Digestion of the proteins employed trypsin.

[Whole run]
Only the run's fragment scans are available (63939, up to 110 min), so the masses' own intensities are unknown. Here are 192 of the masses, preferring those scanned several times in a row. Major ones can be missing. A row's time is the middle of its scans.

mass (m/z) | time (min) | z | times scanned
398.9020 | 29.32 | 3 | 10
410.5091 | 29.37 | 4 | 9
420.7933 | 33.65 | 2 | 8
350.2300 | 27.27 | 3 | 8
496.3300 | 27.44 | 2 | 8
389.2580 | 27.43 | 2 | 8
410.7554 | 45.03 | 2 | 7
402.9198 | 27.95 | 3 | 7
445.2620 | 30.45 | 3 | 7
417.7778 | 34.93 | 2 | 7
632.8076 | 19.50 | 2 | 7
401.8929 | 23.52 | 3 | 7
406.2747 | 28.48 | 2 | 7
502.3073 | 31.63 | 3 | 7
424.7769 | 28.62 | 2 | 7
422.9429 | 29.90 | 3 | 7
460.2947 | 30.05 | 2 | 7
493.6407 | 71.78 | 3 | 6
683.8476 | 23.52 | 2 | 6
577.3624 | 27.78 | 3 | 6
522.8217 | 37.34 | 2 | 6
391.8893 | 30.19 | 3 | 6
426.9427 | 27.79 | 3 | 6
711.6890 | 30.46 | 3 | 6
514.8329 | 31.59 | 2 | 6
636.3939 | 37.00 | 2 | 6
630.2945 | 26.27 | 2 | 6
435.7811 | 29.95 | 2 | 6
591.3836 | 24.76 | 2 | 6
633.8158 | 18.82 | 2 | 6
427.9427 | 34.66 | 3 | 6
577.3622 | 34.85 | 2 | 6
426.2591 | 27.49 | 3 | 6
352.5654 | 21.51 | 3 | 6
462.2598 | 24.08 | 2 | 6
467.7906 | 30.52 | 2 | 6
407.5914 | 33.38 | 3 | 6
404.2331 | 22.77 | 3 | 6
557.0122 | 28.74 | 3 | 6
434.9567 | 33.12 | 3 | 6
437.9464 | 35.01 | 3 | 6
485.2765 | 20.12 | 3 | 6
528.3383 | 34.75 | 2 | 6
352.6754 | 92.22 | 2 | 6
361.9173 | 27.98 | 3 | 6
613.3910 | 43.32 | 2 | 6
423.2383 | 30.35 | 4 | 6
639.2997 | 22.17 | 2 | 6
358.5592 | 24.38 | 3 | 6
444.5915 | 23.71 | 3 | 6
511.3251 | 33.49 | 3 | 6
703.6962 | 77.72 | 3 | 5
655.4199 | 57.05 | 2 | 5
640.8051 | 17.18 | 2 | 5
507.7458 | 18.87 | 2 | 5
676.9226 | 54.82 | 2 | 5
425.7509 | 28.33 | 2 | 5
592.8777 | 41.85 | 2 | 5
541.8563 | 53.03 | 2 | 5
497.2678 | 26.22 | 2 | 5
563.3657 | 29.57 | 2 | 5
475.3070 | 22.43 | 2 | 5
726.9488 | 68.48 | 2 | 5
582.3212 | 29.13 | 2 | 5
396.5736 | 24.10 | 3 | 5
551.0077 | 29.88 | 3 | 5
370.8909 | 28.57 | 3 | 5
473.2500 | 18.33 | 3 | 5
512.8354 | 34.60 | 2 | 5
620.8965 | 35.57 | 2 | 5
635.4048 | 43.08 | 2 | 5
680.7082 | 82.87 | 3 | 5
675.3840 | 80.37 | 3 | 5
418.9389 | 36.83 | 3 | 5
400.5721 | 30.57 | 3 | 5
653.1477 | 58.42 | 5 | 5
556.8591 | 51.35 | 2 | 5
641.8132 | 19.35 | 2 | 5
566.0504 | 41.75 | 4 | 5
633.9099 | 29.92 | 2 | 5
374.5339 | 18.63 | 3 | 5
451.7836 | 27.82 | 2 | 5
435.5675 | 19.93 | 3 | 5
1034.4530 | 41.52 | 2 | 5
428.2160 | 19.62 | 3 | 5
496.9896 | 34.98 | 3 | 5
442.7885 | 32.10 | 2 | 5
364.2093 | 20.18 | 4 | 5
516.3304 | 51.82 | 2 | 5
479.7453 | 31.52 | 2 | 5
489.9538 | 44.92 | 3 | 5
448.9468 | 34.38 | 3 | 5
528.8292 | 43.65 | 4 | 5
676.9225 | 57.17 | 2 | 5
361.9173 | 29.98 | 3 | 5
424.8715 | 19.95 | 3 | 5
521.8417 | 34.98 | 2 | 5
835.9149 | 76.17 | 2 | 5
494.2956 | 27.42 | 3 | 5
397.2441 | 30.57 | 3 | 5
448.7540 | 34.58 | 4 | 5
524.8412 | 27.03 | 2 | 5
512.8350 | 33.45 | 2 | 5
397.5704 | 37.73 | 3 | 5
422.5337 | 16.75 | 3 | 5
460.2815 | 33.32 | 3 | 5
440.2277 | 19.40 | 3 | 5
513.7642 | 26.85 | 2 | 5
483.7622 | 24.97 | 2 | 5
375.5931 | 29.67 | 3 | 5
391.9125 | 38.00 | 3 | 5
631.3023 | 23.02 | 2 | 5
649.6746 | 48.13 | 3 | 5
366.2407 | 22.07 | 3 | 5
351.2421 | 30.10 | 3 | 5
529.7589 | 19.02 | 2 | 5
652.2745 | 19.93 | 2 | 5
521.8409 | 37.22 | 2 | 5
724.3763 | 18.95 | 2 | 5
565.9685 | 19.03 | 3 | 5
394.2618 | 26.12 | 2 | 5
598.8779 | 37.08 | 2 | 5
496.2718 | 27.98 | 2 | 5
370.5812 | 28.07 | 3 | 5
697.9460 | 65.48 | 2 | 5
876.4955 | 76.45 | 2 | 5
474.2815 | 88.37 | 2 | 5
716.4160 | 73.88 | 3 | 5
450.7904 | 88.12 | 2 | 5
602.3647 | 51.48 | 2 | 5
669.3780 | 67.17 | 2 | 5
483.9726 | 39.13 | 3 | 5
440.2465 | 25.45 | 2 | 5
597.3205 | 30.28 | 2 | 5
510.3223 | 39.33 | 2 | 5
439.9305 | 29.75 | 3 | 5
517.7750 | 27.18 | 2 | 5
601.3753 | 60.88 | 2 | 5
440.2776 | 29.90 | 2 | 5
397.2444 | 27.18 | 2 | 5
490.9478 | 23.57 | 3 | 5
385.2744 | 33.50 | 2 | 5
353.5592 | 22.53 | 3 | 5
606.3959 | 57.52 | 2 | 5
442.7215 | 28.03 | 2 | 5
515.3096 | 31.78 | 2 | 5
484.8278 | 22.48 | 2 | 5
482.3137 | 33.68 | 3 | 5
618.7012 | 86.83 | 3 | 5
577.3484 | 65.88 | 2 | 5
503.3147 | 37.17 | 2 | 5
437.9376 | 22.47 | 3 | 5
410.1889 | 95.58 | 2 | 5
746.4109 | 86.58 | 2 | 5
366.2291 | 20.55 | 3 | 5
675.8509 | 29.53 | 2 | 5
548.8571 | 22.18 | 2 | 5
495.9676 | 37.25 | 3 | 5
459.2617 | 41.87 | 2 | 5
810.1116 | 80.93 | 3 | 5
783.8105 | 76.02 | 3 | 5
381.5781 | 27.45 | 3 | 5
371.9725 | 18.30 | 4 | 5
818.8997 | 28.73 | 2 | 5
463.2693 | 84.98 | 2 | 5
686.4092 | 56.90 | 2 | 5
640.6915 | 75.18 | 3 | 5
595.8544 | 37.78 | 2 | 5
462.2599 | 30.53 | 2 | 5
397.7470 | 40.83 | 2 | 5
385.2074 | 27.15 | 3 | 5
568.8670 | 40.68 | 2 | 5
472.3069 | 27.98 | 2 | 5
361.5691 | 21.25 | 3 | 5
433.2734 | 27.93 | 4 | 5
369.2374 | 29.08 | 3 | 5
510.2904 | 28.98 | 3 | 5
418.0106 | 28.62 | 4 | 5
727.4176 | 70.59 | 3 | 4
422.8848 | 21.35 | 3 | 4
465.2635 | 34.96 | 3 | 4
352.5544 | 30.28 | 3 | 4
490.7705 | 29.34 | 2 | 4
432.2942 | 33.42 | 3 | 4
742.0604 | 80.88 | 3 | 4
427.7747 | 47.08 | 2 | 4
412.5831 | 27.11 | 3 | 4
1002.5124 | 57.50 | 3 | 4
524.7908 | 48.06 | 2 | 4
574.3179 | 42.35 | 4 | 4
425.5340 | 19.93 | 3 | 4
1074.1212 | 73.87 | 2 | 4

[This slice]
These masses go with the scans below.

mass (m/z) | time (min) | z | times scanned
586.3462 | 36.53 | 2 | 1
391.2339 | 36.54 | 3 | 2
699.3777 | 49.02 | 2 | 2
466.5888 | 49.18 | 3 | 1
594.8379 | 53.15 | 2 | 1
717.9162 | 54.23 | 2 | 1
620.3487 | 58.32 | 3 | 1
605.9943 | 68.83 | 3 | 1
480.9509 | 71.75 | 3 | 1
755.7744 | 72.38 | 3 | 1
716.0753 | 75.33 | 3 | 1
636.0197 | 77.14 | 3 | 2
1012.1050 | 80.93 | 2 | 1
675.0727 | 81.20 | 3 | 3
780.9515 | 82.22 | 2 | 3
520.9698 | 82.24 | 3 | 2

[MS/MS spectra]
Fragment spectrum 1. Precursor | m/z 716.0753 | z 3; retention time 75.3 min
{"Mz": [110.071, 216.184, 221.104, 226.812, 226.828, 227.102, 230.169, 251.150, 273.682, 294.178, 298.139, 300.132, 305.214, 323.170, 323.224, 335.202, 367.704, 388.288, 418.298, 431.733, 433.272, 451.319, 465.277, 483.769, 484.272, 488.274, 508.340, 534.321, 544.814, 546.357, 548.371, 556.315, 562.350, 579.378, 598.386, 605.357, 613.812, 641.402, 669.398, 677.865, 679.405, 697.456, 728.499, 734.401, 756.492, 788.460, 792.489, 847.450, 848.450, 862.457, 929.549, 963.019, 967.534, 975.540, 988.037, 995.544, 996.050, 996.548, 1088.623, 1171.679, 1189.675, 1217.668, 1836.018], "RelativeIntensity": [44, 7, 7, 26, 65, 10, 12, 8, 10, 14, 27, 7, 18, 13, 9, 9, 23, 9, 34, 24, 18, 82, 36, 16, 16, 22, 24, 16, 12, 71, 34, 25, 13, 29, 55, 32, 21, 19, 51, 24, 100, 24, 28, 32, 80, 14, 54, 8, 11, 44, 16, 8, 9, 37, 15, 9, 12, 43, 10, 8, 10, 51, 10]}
Fragment ions:
| m/z | ion |
|---|---|
| 110.071 | immonium H |
| 305.214 | intact tag |
| 433.272 | b2 |
| 451.319 | y1 |
| 465.277 | y6++ |
| 484.272 | EQLL internal |
| 508.340 | y2 |
| 534.321 | b3 |
| 605.357 | b4 |
| 677.865 | b10++ |
| 679.405 | y4 |
| 734.401 | b5 |
| 792.489 | y5 |
| 848.450 | b14++ |
| 862.457 | b6 |
| 929.549 | y6 |
| 975.540 | b7 |
| 1088.623 | b8 |
| 1171.679 | y8 |
| 1189.675 | a9 |
| 1217.668 | b9 |
Best candidate: [TMTpro]-GATAEQLLEHLGNGK[TMTpro] [0.99]

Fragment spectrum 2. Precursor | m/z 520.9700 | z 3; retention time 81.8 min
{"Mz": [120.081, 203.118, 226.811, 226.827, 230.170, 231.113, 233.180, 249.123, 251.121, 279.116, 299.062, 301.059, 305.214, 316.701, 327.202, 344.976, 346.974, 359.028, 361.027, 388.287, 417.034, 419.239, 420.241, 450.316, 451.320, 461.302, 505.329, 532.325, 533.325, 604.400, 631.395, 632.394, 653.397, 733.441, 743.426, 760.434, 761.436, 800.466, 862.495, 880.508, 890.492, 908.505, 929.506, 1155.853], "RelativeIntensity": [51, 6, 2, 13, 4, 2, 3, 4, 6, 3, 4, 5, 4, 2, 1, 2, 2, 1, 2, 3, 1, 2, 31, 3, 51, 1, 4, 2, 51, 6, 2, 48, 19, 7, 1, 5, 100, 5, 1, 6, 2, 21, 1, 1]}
Fragment ions:
| m/z | ion |
|---|---|
| 120.081 | immonium F |
| 251.121 | FM-CO internal |
| 279.116 | FM internal |
| 305.214 | intact tag |
| 327.202 | y3++ |
| 420.241 | b1 |
| 451.320 | y1 |
| 505.329 | a2 |
| 533.325 | b2 |
| 604.400 | a3 |
| 632.394 | b3 |
| 653.397 | y3 |
| 733.441 | a4 |
| 743.426 | b4-H2O |
| 761.436 | b4 |
| 800.466 | y4 |
| 880.508 | a5 |
| 890.492 | b5-H2O |
| 908.505 | b5 |
| 929.506 | y5 |
Best candidate: [TMTpro]-DLVEFMAK[TMTpro] [0.99]

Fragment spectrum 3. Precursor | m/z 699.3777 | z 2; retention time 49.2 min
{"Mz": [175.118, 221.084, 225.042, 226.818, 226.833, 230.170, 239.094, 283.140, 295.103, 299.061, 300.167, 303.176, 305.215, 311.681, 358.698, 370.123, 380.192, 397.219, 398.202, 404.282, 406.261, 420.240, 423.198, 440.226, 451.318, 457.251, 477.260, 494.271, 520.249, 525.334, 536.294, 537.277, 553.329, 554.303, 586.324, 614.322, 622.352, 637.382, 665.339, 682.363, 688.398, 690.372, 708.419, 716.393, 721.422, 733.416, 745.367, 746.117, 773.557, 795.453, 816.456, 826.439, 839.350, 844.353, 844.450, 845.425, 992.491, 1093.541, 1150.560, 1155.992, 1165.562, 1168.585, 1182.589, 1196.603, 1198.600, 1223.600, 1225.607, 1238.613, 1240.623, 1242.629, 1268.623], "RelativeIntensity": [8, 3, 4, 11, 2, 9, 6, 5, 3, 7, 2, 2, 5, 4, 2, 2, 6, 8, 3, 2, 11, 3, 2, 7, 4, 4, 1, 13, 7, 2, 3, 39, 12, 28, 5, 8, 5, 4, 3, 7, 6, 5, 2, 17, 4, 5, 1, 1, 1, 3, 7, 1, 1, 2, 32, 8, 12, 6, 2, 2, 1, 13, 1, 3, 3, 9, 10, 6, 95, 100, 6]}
Fragment ions:
| m/z | ion |
|---|---|
| 175.118 | y1 |
| 283.140 | PGQ internal |
| 303.176 | y2 |
| 305.215 | intact tag |
| 380.192 | QPPG internal |
| 406.261 | b1 |
| 440.226 | y4-NH3 |
| 457.251 | y4 |
| 525.334 | a2 |
| 537.277 | y5-NH3 |
| 553.329 | b2 |
| 554.303 | y5 |
| 665.339 | y6-NH3 |
| 682.363 | y6 |
| 688.398 | a3 |
| 690.372 | p-H2O++ |
| 716.393 | b3 |
| 816.456 | a4 |
| 826.439 | b4-H2O |
| 844.450 | b4 |
| 845.425 | y7 |
| 992.491 | y8 |
Best candidate: [TMTpro]-TFYQPPGQR [0.99]

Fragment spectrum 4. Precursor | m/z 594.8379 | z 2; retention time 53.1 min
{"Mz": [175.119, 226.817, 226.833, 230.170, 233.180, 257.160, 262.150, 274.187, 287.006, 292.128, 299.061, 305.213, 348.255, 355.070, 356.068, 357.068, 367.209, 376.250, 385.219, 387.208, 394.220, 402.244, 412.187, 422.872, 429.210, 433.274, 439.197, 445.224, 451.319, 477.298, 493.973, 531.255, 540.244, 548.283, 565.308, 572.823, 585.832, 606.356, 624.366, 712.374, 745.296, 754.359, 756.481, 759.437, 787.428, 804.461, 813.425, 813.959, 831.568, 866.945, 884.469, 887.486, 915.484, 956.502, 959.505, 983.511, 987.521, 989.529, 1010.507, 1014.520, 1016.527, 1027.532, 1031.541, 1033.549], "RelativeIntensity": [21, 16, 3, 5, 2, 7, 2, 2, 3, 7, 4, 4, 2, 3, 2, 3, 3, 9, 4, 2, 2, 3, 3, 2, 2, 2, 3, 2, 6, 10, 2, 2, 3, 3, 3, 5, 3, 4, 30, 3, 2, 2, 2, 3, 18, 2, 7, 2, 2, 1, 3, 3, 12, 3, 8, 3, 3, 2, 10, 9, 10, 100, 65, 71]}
Fragment ions:
| m/z | ion |
|---|---|
| 175.119 | y1 |
| 257.160 | y2-NH3 |
| 274.187 | y2 |
| 305.213 | intact tag |
| 348.255 | a1 |
| 376.250 | b1 |
| 385.219 | y3-NH3 |
| 402.244 | y3 |
| 412.187 | TFY internal |
| 439.197 | FYQ internal |
| 477.298 | b2 |
| 540.244 | TFYQ internal |
| 548.283 | y4-NH3 |
| 565.308 | y4 |
| 585.832 | p-H2O++ |
| 606.356 | b3-H2O |
| 624.366 | b3 |
| 712.374 | y5 |
| 759.437 | a4 |
| 787.428 | b4 |
| 813.425 | y6 |
| 887.486 | a5 |
| 915.484 | b5 |
Best candidate: [TMTpro]-ATFYQVR [0.99]

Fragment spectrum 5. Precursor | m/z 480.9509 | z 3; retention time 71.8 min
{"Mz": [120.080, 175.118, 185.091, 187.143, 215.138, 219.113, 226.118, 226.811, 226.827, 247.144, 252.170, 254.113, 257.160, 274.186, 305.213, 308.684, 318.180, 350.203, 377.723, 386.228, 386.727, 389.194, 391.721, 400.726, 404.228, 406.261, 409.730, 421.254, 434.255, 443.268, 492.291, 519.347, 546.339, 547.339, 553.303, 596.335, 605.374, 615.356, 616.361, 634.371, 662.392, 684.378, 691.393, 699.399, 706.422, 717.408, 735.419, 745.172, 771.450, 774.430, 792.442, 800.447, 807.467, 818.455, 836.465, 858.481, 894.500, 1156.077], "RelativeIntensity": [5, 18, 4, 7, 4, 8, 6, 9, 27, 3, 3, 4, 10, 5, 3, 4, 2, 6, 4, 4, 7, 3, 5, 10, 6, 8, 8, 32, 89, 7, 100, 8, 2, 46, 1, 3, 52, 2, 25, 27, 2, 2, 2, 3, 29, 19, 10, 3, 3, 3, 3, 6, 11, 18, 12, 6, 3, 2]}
Fragment ions:
| m/z | ion |
|---|---|
| 120.080 | immonium F |
| 175.118 | y1 |
| 187.143 | TI-CO internal |
| 215.138 | TI internal |
| 219.113 | AF internal |
| 247.144 | FV internal |
| 257.160 | y2-NH3 |
| 274.186 | y2 |
| 305.213 | intact tag |
| 318.180 | AFV internal |
| 404.228 | y3-NH3 |
| 406.261 | a1 |
| 421.254 | y3 |
| 434.255 | b1 |
| 492.291 | y4 |
| 519.347 | a2 |
| 547.339 | b2 |
| 605.374 | y5 |
| 616.361 | b3-H2O |
| 634.371 | b3 |
| 706.422 | y6 |
| 717.408 | b4-H2O |
| 735.419 | b4 |
| 807.467 | y7 |
| 818.455 | b5-H2O |
| 836.465 | b5 |
| 894.500 | y8 |
Best candidate: [TMTpro]-EISTTIAFVR [0.99]

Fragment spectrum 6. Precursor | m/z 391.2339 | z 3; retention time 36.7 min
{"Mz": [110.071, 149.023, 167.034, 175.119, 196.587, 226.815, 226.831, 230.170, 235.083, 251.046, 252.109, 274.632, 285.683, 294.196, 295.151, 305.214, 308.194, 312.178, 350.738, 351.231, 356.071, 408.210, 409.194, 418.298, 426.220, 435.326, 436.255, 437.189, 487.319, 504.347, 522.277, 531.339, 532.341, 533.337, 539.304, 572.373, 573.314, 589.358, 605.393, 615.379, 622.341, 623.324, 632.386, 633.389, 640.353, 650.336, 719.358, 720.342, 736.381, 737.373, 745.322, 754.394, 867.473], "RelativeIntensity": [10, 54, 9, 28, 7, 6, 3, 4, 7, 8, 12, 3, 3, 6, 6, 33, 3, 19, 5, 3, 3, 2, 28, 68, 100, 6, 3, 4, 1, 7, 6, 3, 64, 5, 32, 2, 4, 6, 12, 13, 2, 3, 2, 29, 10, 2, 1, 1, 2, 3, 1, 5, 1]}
Fragment ions:
| m/z | ion |
|---|---|
| 110.071 | immonium H |
| 175.119 | y1 |
| 252.109 | NH internal |
| 295.151 | y2-NH3 |
| 305.214 | intact tag |
| 312.178 | y2 |
| 408.210 | y3-H2O |
| 409.194 | y3-NH3 |
| 418.298 | b1 |
| 426.220 | y3 |
| 504.347 | a2 |
| 522.277 | y4-NH3 |
| 532.341 | b2 |
| 539.304 | y4 |
| 605.393 | a3 |
| 615.379 | b3-H2O |
| 622.341 | y5-H2O |
| 623.324 | y5-NH3 |
| 633.389 | b3 |
| 640.353 | y5 |
| 736.381 | y6-H2O |
| 737.373 | y6-NH3 |
| 754.394 | y6 |
Best candidate: [TMTpro]-LNTINHR [0.99]

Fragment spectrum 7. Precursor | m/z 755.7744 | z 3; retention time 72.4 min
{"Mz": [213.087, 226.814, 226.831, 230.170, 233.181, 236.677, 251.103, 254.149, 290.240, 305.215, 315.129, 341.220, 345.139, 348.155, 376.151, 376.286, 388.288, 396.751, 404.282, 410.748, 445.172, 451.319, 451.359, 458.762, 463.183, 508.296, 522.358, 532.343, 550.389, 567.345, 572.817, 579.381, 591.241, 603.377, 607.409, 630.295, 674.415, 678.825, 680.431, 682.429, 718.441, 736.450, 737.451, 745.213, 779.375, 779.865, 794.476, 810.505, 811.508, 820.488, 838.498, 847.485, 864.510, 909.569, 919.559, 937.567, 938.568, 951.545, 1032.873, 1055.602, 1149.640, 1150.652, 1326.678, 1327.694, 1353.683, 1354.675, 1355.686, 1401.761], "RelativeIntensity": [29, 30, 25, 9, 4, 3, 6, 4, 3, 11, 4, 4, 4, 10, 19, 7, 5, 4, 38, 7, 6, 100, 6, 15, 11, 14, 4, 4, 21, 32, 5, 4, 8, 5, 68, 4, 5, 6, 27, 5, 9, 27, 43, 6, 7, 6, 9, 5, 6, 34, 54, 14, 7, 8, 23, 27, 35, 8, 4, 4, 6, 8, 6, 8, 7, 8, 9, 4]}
Fragment ions:
| m/z | ion |
|---|---|
| 305.215 | intact tag |
| 451.319 | y1 |
| 522.358 | y2 |
| 532.343 | b2 |
| 603.377 | b3 |
| 674.415 | b4 |
| 680.431 | y4 |
| 737.451 | y5 |
Best candidate: [TMTpro]-NLAAQNVELIASGGTAK[TMTpro] [0.85]
Likely also present: [TMTpro]-VYLGTVPDYSQEGVK[TMTpro], 3+, precursor 755.09. Ions: y2 550.389, b2 567.345, y3 607.409, y4 736.450, b5 838.498, y5 864.510, b6 937.567, y6 951.545

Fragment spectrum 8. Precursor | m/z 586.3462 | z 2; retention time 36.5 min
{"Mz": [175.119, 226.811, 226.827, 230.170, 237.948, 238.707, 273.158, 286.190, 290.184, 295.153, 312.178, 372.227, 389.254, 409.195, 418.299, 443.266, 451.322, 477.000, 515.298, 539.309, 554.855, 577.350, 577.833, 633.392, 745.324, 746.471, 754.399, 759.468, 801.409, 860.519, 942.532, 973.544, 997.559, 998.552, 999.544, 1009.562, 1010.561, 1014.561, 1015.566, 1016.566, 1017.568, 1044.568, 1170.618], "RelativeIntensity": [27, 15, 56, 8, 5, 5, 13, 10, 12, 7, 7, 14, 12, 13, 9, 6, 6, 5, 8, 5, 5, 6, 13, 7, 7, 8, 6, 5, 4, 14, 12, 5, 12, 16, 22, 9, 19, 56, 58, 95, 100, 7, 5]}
The same neutral mass as scan 6, at another charge and at about the same time. Shared peaks include that scan's b1, b3, y1, y2, y4 and y6.
Fragment ions:
| m/z | ion |
|---|---|
| 175.119 | y1 |
| 295.153 | y2-NH3 |
| 312.178 | y2 |
| 409.195 | y3-NH3 |
| 418.299 | b1 |
| 539.309 | y4 |
| 577.350 | p-H2O++ |
| 577.833 | p-NH3++ |
| 633.392 | b3 |
| 746.471 | b4 |
| 754.399 | y6 |
| 860.519 | b5 |
| 997.559 | b6 |
Best candidate: [TMTpro]-LNTINHR [0.98]

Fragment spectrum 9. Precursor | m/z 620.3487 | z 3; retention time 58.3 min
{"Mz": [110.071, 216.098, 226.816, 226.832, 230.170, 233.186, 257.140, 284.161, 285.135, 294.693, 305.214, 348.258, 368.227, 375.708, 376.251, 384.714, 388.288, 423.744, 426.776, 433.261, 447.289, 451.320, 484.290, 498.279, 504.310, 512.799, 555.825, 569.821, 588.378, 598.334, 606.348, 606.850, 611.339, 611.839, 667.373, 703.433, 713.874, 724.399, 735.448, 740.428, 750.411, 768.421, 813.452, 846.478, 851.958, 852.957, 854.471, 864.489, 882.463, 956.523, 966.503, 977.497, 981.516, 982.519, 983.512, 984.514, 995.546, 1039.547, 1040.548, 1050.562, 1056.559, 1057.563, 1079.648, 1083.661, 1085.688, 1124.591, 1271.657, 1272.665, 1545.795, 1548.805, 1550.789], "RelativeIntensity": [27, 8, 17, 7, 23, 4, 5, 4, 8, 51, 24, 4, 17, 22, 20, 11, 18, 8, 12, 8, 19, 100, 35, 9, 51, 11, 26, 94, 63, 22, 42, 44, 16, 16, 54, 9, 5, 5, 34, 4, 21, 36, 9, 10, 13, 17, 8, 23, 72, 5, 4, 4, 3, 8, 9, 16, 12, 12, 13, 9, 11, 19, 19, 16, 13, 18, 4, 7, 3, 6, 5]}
Fragment ions:
| m/z | ion |
|---|---|
| 110.071 | immonium H |
| 216.098 | TN internal |
| 257.140 | FH-CO internal |
| 285.135 | FH internal |
| 294.693 | y2++ |
| 305.214 | intact tag |
| 348.258 | a1 |
| 368.227 | y3++ |
| 376.251 | b1 |
| 423.744 | y4-H2O++ |
| 447.289 | b2 |
| 451.320 | y1 |
| 504.310 | b3 |
| 588.378 | y2 |
| 667.373 | b4 |
| 735.448 | y3 |
| 740.428 | a5 |
| 750.411 | b5-H2O |
| 768.421 | b5 |
| 846.478 | y4-H2O |
| 854.471 | a6 |
| 864.489 | y4 |
| 882.463 | b6 |
| 995.546 | b7 |
| 1124.591 | b8 |
| 1271.657 | b9 |
| 1272.665 | b9 M+1 |
Best candidate: [TMTpro]-AAGYTNIEFHK[TMTpro] [0.99]

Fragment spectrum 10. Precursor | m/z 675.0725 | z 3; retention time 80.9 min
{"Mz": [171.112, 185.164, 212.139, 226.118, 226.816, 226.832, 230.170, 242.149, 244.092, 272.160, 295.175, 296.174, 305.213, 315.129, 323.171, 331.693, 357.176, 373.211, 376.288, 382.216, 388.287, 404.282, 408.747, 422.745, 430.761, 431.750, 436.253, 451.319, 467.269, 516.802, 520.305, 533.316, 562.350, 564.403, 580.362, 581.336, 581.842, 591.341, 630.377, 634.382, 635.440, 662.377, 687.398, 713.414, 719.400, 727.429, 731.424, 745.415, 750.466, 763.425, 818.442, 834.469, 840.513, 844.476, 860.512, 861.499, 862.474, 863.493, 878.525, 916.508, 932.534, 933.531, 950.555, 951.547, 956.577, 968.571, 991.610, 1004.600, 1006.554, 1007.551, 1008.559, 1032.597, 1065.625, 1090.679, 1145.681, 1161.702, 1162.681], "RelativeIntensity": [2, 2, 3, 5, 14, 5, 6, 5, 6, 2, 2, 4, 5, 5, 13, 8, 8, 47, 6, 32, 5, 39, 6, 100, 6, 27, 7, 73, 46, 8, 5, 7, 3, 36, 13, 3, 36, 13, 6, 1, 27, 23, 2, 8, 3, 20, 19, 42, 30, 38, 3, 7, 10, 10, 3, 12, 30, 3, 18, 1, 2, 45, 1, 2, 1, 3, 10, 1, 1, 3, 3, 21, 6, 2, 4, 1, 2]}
Fragment ions:
| m/z | ion |
|---|---|
| 171.112 | VA internal |
| 242.149 | IQ internal |
| 244.092 | QD internal |
| 272.160 | ATV internal |
| 305.213 | intact tag |
| 315.129 | QDA internal |
| 357.176 | IQD internal |
| 430.761 | y5-H2O++ |
| 451.319 | y1 |
| 520.305 | b2 |
| 564.403 | y2 |
| 591.341 | b3 |
| 634.382 | a4 |
| 635.440 | y3 |
| 662.377 | b4 |
| 745.415 | b5-H2O |
| 750.466 | y4 |
| 763.425 | b5 |
| 844.476 | b6-H2O |
| 860.512 | y5-H2O |
| 861.499 | y5-NH3 |
| 878.525 | y5 |
| 916.508 | b7-NH3 |
| 933.531 | b7 |
| 991.610 | y6 |
| 1004.600 | a8 |
| 1032.597 | b8 |
| 1090.679 | y7 |
| 1145.681 | b9 |
Best candidate: [TMTpro]-TNAATVAVIQDALK[TMTpro] [0.99]
Likely also present: [TMTpro]-VPETMPPQLFEK[TMTpro], 3+, precursor 675.38. Ions: y2 580.362, b3 630.377, y3 727.429, b4 731.424, y4 840.513, y5 968.571, y6 1065.625, y7 1162.681

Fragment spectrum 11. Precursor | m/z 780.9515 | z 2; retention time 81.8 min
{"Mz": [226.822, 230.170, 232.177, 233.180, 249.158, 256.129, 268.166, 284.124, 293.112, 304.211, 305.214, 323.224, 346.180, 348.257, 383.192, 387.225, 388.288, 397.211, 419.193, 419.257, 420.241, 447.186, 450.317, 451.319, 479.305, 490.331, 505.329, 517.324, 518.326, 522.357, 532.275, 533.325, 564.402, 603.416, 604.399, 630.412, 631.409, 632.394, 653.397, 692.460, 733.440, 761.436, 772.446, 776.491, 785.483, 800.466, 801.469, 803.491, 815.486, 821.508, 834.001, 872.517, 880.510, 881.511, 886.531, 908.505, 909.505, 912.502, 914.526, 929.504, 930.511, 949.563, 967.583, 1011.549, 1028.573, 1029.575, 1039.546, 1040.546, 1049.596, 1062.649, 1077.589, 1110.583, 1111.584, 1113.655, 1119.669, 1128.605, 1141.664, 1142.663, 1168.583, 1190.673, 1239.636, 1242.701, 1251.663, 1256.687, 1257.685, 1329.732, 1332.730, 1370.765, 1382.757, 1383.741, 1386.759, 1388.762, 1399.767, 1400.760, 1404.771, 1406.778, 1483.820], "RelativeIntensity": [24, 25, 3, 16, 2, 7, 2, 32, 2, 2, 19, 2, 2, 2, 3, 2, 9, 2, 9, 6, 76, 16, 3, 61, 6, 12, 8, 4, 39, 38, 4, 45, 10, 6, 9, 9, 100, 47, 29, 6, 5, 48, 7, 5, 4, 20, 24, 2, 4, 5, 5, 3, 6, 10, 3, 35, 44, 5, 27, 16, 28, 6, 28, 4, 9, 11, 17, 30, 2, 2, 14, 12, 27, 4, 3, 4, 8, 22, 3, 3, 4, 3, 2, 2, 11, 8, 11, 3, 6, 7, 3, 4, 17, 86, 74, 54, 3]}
Same neutral mass as scan 2, at another charge and at about the same time. Shared peaks include that scan's b2, b3, b4, b5, y1, y3, y4 and y5.
Fragment ions:
| m/z | ion |
|---|---|
| 305.214 | intact tag |
| 420.241 | b1 |
| 451.319 | y1 |
| 505.329 | a2 |
| 522.357 | y2 |
| 533.325 | b2 |
| 604.399 | a3 |
| 632.394 | b3 |
| 653.397 | y3 |
| 733.440 | a4 |
| 761.436 | b4 |
| 800.466 | y4 |
| 880.510 | a5 |
| 908.505 | b5 |
| 929.504 | y5 |
| 1011.549 | y6-NH3 |
| 1028.573 | y6 |
| 1039.546 | b6 |
| 1110.583 | b7 |
| 1141.664 | y7 |
Best candidate: [TMTpro]-DLVEFMAK[TMTpro] [0.99]
Likely also present: [TMTpro]-GGVIPGEYIPAVDK[TMTpro]GIQEQLK[TMTpro], 4+, precursor 781.71. Ions: b2 419.257, b3 518.326, y2 564.402, b4 631.409, y3 692.460, b6 785.483, y4 821.508, b7 914.526, y5 949.563, y6 1062.649, b8 1077.589, y7 1119.669, b9 1190.673

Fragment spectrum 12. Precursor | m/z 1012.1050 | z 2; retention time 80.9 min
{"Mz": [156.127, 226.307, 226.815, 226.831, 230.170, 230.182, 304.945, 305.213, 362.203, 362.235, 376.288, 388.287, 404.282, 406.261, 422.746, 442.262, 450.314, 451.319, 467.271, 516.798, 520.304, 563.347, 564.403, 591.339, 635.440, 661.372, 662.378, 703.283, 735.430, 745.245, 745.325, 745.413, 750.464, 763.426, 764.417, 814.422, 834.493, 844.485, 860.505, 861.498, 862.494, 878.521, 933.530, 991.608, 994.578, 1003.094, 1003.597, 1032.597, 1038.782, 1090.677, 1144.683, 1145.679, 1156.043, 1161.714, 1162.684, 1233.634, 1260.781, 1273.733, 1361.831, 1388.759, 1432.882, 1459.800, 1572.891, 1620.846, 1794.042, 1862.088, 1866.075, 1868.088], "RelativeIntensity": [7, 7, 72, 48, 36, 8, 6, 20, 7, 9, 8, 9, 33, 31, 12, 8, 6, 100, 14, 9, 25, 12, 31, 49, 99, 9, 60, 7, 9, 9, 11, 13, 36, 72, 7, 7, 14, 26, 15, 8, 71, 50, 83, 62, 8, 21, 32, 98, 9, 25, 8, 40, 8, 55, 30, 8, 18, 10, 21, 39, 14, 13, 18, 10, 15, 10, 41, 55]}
The same neutral mass as scan 10, in a different charge state and at about the same time. The peaks in common include scan 10's b9, y1, y2, y3, y4, y5, y6 and y7.
Fragment ions:
| m/z | ion |
|---|---|
| 305.213 | intact tag |
| 406.261 | b1 |
| 451.319 | y1 |
| 520.304 | b2 |
| 563.347 | a3 |
| 564.403 | y2 |
| 591.339 | b3 |
| 635.440 | y3 |
| 662.378 | b4 |
| 735.430 | a5 |
| 745.413 | b5-H2O |
| 750.464 | y4 |
| 763.426 | b5 |
| 834.493 | a6 |
| 844.485 | b6-H2O |
| 861.498 | y5-NH3 |
| 862.494 | b6 |
| 878.521 | y5 |
| 933.530 | b7 |
| 991.608 | y6 |
| 1003.094 | p-H2O++ |
| 1003.597 | p-NH3++ |
| 1032.597 | b8 |
| 1090.677 | y7 |
| 1144.683 | y8-NH3 |
| 1145.679 | b9 |
| 1161.714 | y8 |
| 1260.781 | y9 |
| 1273.733 | b10 |
| 1361.831 | y10 |
| 1388.759 | b11 |
| 1459.800 | b12 |
| 1572.891 | b13 |
Best candidate: [TMTpro]-TNAATVAVIQDALK[TMTpro] [0.99]

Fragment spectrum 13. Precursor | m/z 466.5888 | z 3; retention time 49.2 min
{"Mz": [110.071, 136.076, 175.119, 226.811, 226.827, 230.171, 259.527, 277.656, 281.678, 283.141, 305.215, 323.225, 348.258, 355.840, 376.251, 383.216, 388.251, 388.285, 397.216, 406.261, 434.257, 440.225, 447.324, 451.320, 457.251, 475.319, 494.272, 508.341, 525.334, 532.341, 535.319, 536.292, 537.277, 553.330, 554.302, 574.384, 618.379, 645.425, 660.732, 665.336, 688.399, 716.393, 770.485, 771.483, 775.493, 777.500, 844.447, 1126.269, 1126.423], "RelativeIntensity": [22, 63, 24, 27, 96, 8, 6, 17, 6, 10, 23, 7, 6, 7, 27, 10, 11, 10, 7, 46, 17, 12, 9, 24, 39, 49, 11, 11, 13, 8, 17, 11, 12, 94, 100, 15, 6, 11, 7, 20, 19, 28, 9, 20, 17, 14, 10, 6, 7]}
Same neutral mass as scan 3, in a different charge state and at about the same time. Shared peaks include that scan's b1, b2, b3, b4, y1, y4 and y5.
Fragment ions:
| m/z | ion |
|---|---|
| 136.076 | immonium Y |
| 175.119 | y1 |
| 277.656 | y5++ |
| 283.141 | PGQ internal |
| 305.215 | intact tag |
| 406.261 | b1 |
| 440.225 | y4-NH3 |
| 457.251 | y4 |
| 525.334 | a2 |
| 535.319 | b2-H2O |
| 537.277 | y5-NH3 |
| 553.330 | b2 |
| 554.302 | y5 |
| 665.336 | y6-NH3 |
| 688.399 | a3 |
| 716.393 | b3 |
| 844.447 | b4 |
Best candidate: [TMTpro]-TFYQPPGQR [0.99]

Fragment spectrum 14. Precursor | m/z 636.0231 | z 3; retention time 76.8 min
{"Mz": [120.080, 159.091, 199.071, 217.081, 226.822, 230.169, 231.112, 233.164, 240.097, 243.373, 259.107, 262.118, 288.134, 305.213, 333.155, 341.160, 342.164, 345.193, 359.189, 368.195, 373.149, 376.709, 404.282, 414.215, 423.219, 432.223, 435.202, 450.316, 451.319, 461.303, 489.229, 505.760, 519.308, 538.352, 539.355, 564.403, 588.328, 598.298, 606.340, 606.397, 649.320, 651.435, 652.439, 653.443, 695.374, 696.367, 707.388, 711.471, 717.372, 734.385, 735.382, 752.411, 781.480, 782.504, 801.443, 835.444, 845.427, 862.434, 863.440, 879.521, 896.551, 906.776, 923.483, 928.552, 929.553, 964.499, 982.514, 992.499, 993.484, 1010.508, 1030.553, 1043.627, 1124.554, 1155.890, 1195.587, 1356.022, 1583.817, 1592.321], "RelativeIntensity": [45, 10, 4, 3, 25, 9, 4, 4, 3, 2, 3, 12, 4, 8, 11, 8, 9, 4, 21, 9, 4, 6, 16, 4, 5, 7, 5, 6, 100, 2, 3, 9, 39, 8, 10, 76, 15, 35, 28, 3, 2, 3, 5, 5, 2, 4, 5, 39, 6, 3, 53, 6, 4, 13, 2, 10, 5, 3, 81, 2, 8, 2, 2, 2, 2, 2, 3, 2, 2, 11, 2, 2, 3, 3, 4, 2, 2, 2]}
Fragment ions:
| m/z | ion |
|---|---|
| 120.080 | immonium F |
| 199.071 | SE-H2O internal |
| 217.081 | SE internal |
| 262.118 | FN internal |
| 305.213 | intact tag |
| 333.155 | FNA internal |
| 404.282 | b1 |
| 451.319 | y1 |
| 519.308 | b2 |
| 564.403 | y2 |
| 588.328 | b3-H2O |
| 606.340 | b3 |
| 707.388 | a4 |
| 711.471 | y3 |
| 717.372 | b4-H2O |
| 735.382 | b4 |
| 782.504 | y4 |
| 835.444 | a5 |
| 845.427 | b5-H2O |
| 863.440 | b5 |
| 879.521 | y5-NH3 |
| 896.551 | y5 |
| 982.514 | a6 |
| 992.499 | b6-H2O |
| 993.484 | b6-NH3 |
| 1010.508 | b6 |
| 1043.627 | y6 |
| 1124.554 | b7 |
| 1195.587 | b8 |
Best candidate: [TMTpro]-VDSEQFNAFIK[TMTpro] [0.99]

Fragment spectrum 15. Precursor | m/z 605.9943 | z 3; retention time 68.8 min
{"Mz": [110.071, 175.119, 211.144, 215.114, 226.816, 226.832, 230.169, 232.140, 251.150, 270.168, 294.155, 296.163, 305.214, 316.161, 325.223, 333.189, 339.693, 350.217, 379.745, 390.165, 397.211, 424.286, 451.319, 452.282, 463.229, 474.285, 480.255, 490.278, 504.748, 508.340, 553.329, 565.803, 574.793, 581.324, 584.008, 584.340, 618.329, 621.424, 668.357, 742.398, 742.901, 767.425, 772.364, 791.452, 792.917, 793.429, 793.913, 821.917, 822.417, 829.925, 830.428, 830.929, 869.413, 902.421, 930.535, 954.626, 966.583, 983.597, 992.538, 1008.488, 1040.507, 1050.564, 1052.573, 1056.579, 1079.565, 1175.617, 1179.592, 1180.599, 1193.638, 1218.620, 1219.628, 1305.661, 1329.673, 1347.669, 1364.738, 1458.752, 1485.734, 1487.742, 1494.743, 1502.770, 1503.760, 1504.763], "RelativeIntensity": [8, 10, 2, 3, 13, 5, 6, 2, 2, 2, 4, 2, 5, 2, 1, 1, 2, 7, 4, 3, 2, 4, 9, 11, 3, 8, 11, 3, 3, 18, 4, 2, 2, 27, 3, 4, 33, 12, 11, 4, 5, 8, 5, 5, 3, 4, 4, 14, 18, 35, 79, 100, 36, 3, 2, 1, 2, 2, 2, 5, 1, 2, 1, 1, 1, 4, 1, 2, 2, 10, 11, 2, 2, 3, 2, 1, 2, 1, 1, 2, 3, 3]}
Fragment ions:
| m/z | ion |
|---|---|
| 175.119 | y1 |
| 215.114 | y2-NH3 |
| 232.140 | y2 |
| 305.214 | intact tag |
| 316.161 | y3-NH3 |
| 333.189 | y3 |
| 390.165 | PYE internal |
| 424.286 | a1 |
| 452.282 | b1 |
| 463.229 | y4-NH3 |
| 474.285 | b5++ |
| 480.255 | y4 |
| 504.748 | y8-NH3++ |
| 553.329 | a2 |
| 581.324 | b2 |
| 618.329 | y10++ |
| 742.398 | b9++ |
| 742.901 | b9++ M+1 |
| 772.364 | y6 |
| 792.917 | b10++ |
| 869.413 | y7 |
| 930.535 | b5-NH3 |
| 1008.488 | y8-NH3 |
| 1218.620 | y10-NH3 |
| 1219.628 | y10-NH3 M+1 |
| 1347.669 | y11-NH3 |
Best candidate: [TMTpro]-FEPIRPYEFTGR [0.99]

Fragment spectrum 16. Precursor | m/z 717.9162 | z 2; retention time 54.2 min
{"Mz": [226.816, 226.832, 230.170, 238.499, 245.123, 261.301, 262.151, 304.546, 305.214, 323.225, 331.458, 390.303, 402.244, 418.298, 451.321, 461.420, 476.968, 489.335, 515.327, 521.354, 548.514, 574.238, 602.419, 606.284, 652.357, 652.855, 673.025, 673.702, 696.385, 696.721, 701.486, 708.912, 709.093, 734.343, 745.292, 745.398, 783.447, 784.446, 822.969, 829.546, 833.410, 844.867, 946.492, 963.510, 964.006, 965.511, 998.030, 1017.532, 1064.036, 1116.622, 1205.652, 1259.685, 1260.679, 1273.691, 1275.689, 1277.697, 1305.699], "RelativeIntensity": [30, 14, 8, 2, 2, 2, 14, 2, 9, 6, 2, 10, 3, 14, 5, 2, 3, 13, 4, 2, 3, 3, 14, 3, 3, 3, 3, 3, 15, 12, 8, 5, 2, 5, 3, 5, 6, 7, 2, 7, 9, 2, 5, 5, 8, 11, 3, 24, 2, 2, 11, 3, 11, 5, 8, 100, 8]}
Fragment ions:
| m/z | ion |
|---|---|
| 245.123 | y2-NH3 |
| 262.151 | y2 |
| 305.214 | intact tag |
| 390.303 | a1 |
| 418.298 | b1 |
| 489.335 | b2 |
| 602.419 | b3 |
| 606.284 | y5 |
| 701.486 | b4 |
| 708.912 | p-H2O++ |
| 734.343 | y6 |
| 829.546 | b5 |
| 833.410 | y7 |
| 946.492 | y8 |
| 1017.532 | y9 |
Best candidate: [TMTpro]-IAIVQTNESR [0.99]

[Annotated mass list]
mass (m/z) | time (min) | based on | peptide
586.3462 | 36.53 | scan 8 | [TMTpro]-LNTINHR
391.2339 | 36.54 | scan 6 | [TMTpro]-LNTINHR
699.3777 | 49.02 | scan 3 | [TMTpro]-TFYQPPGQR
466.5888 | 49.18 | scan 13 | [TMTpro]-TFYQPPGQR
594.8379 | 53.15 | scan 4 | [TMTpro]-ATFYQVR
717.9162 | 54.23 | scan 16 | [TMTpro]-IAIVQTNESR
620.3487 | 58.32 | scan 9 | [TMTpro]-AAGYTNIEFHK[TMTpro]
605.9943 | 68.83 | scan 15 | [TMTpro]-FEPIRPYEFTGR
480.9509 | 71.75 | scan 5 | [TMTpro]-EISTTIAFVR
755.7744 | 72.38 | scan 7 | [TMTpro]-NLAAQNVELIASGGTAK[TMTpro]
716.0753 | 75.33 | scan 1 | [TMTpro]-GATAEQLLEHLGNGK[TMTpro]
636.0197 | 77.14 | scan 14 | [TMTpro]-VDSEQFNAFIK[TMTpro]
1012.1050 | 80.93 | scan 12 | [TMTpro]-TNAATVAVIQDALK[TMTpro]
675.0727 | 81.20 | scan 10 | [TMTpro]-TNAATVAVIQDALK[TMTpro]
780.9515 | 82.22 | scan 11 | [TMTpro]-DLVEFMAK[TMTpro]
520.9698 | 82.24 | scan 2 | [TMTpro]-DLVEFMAK[TMTpro]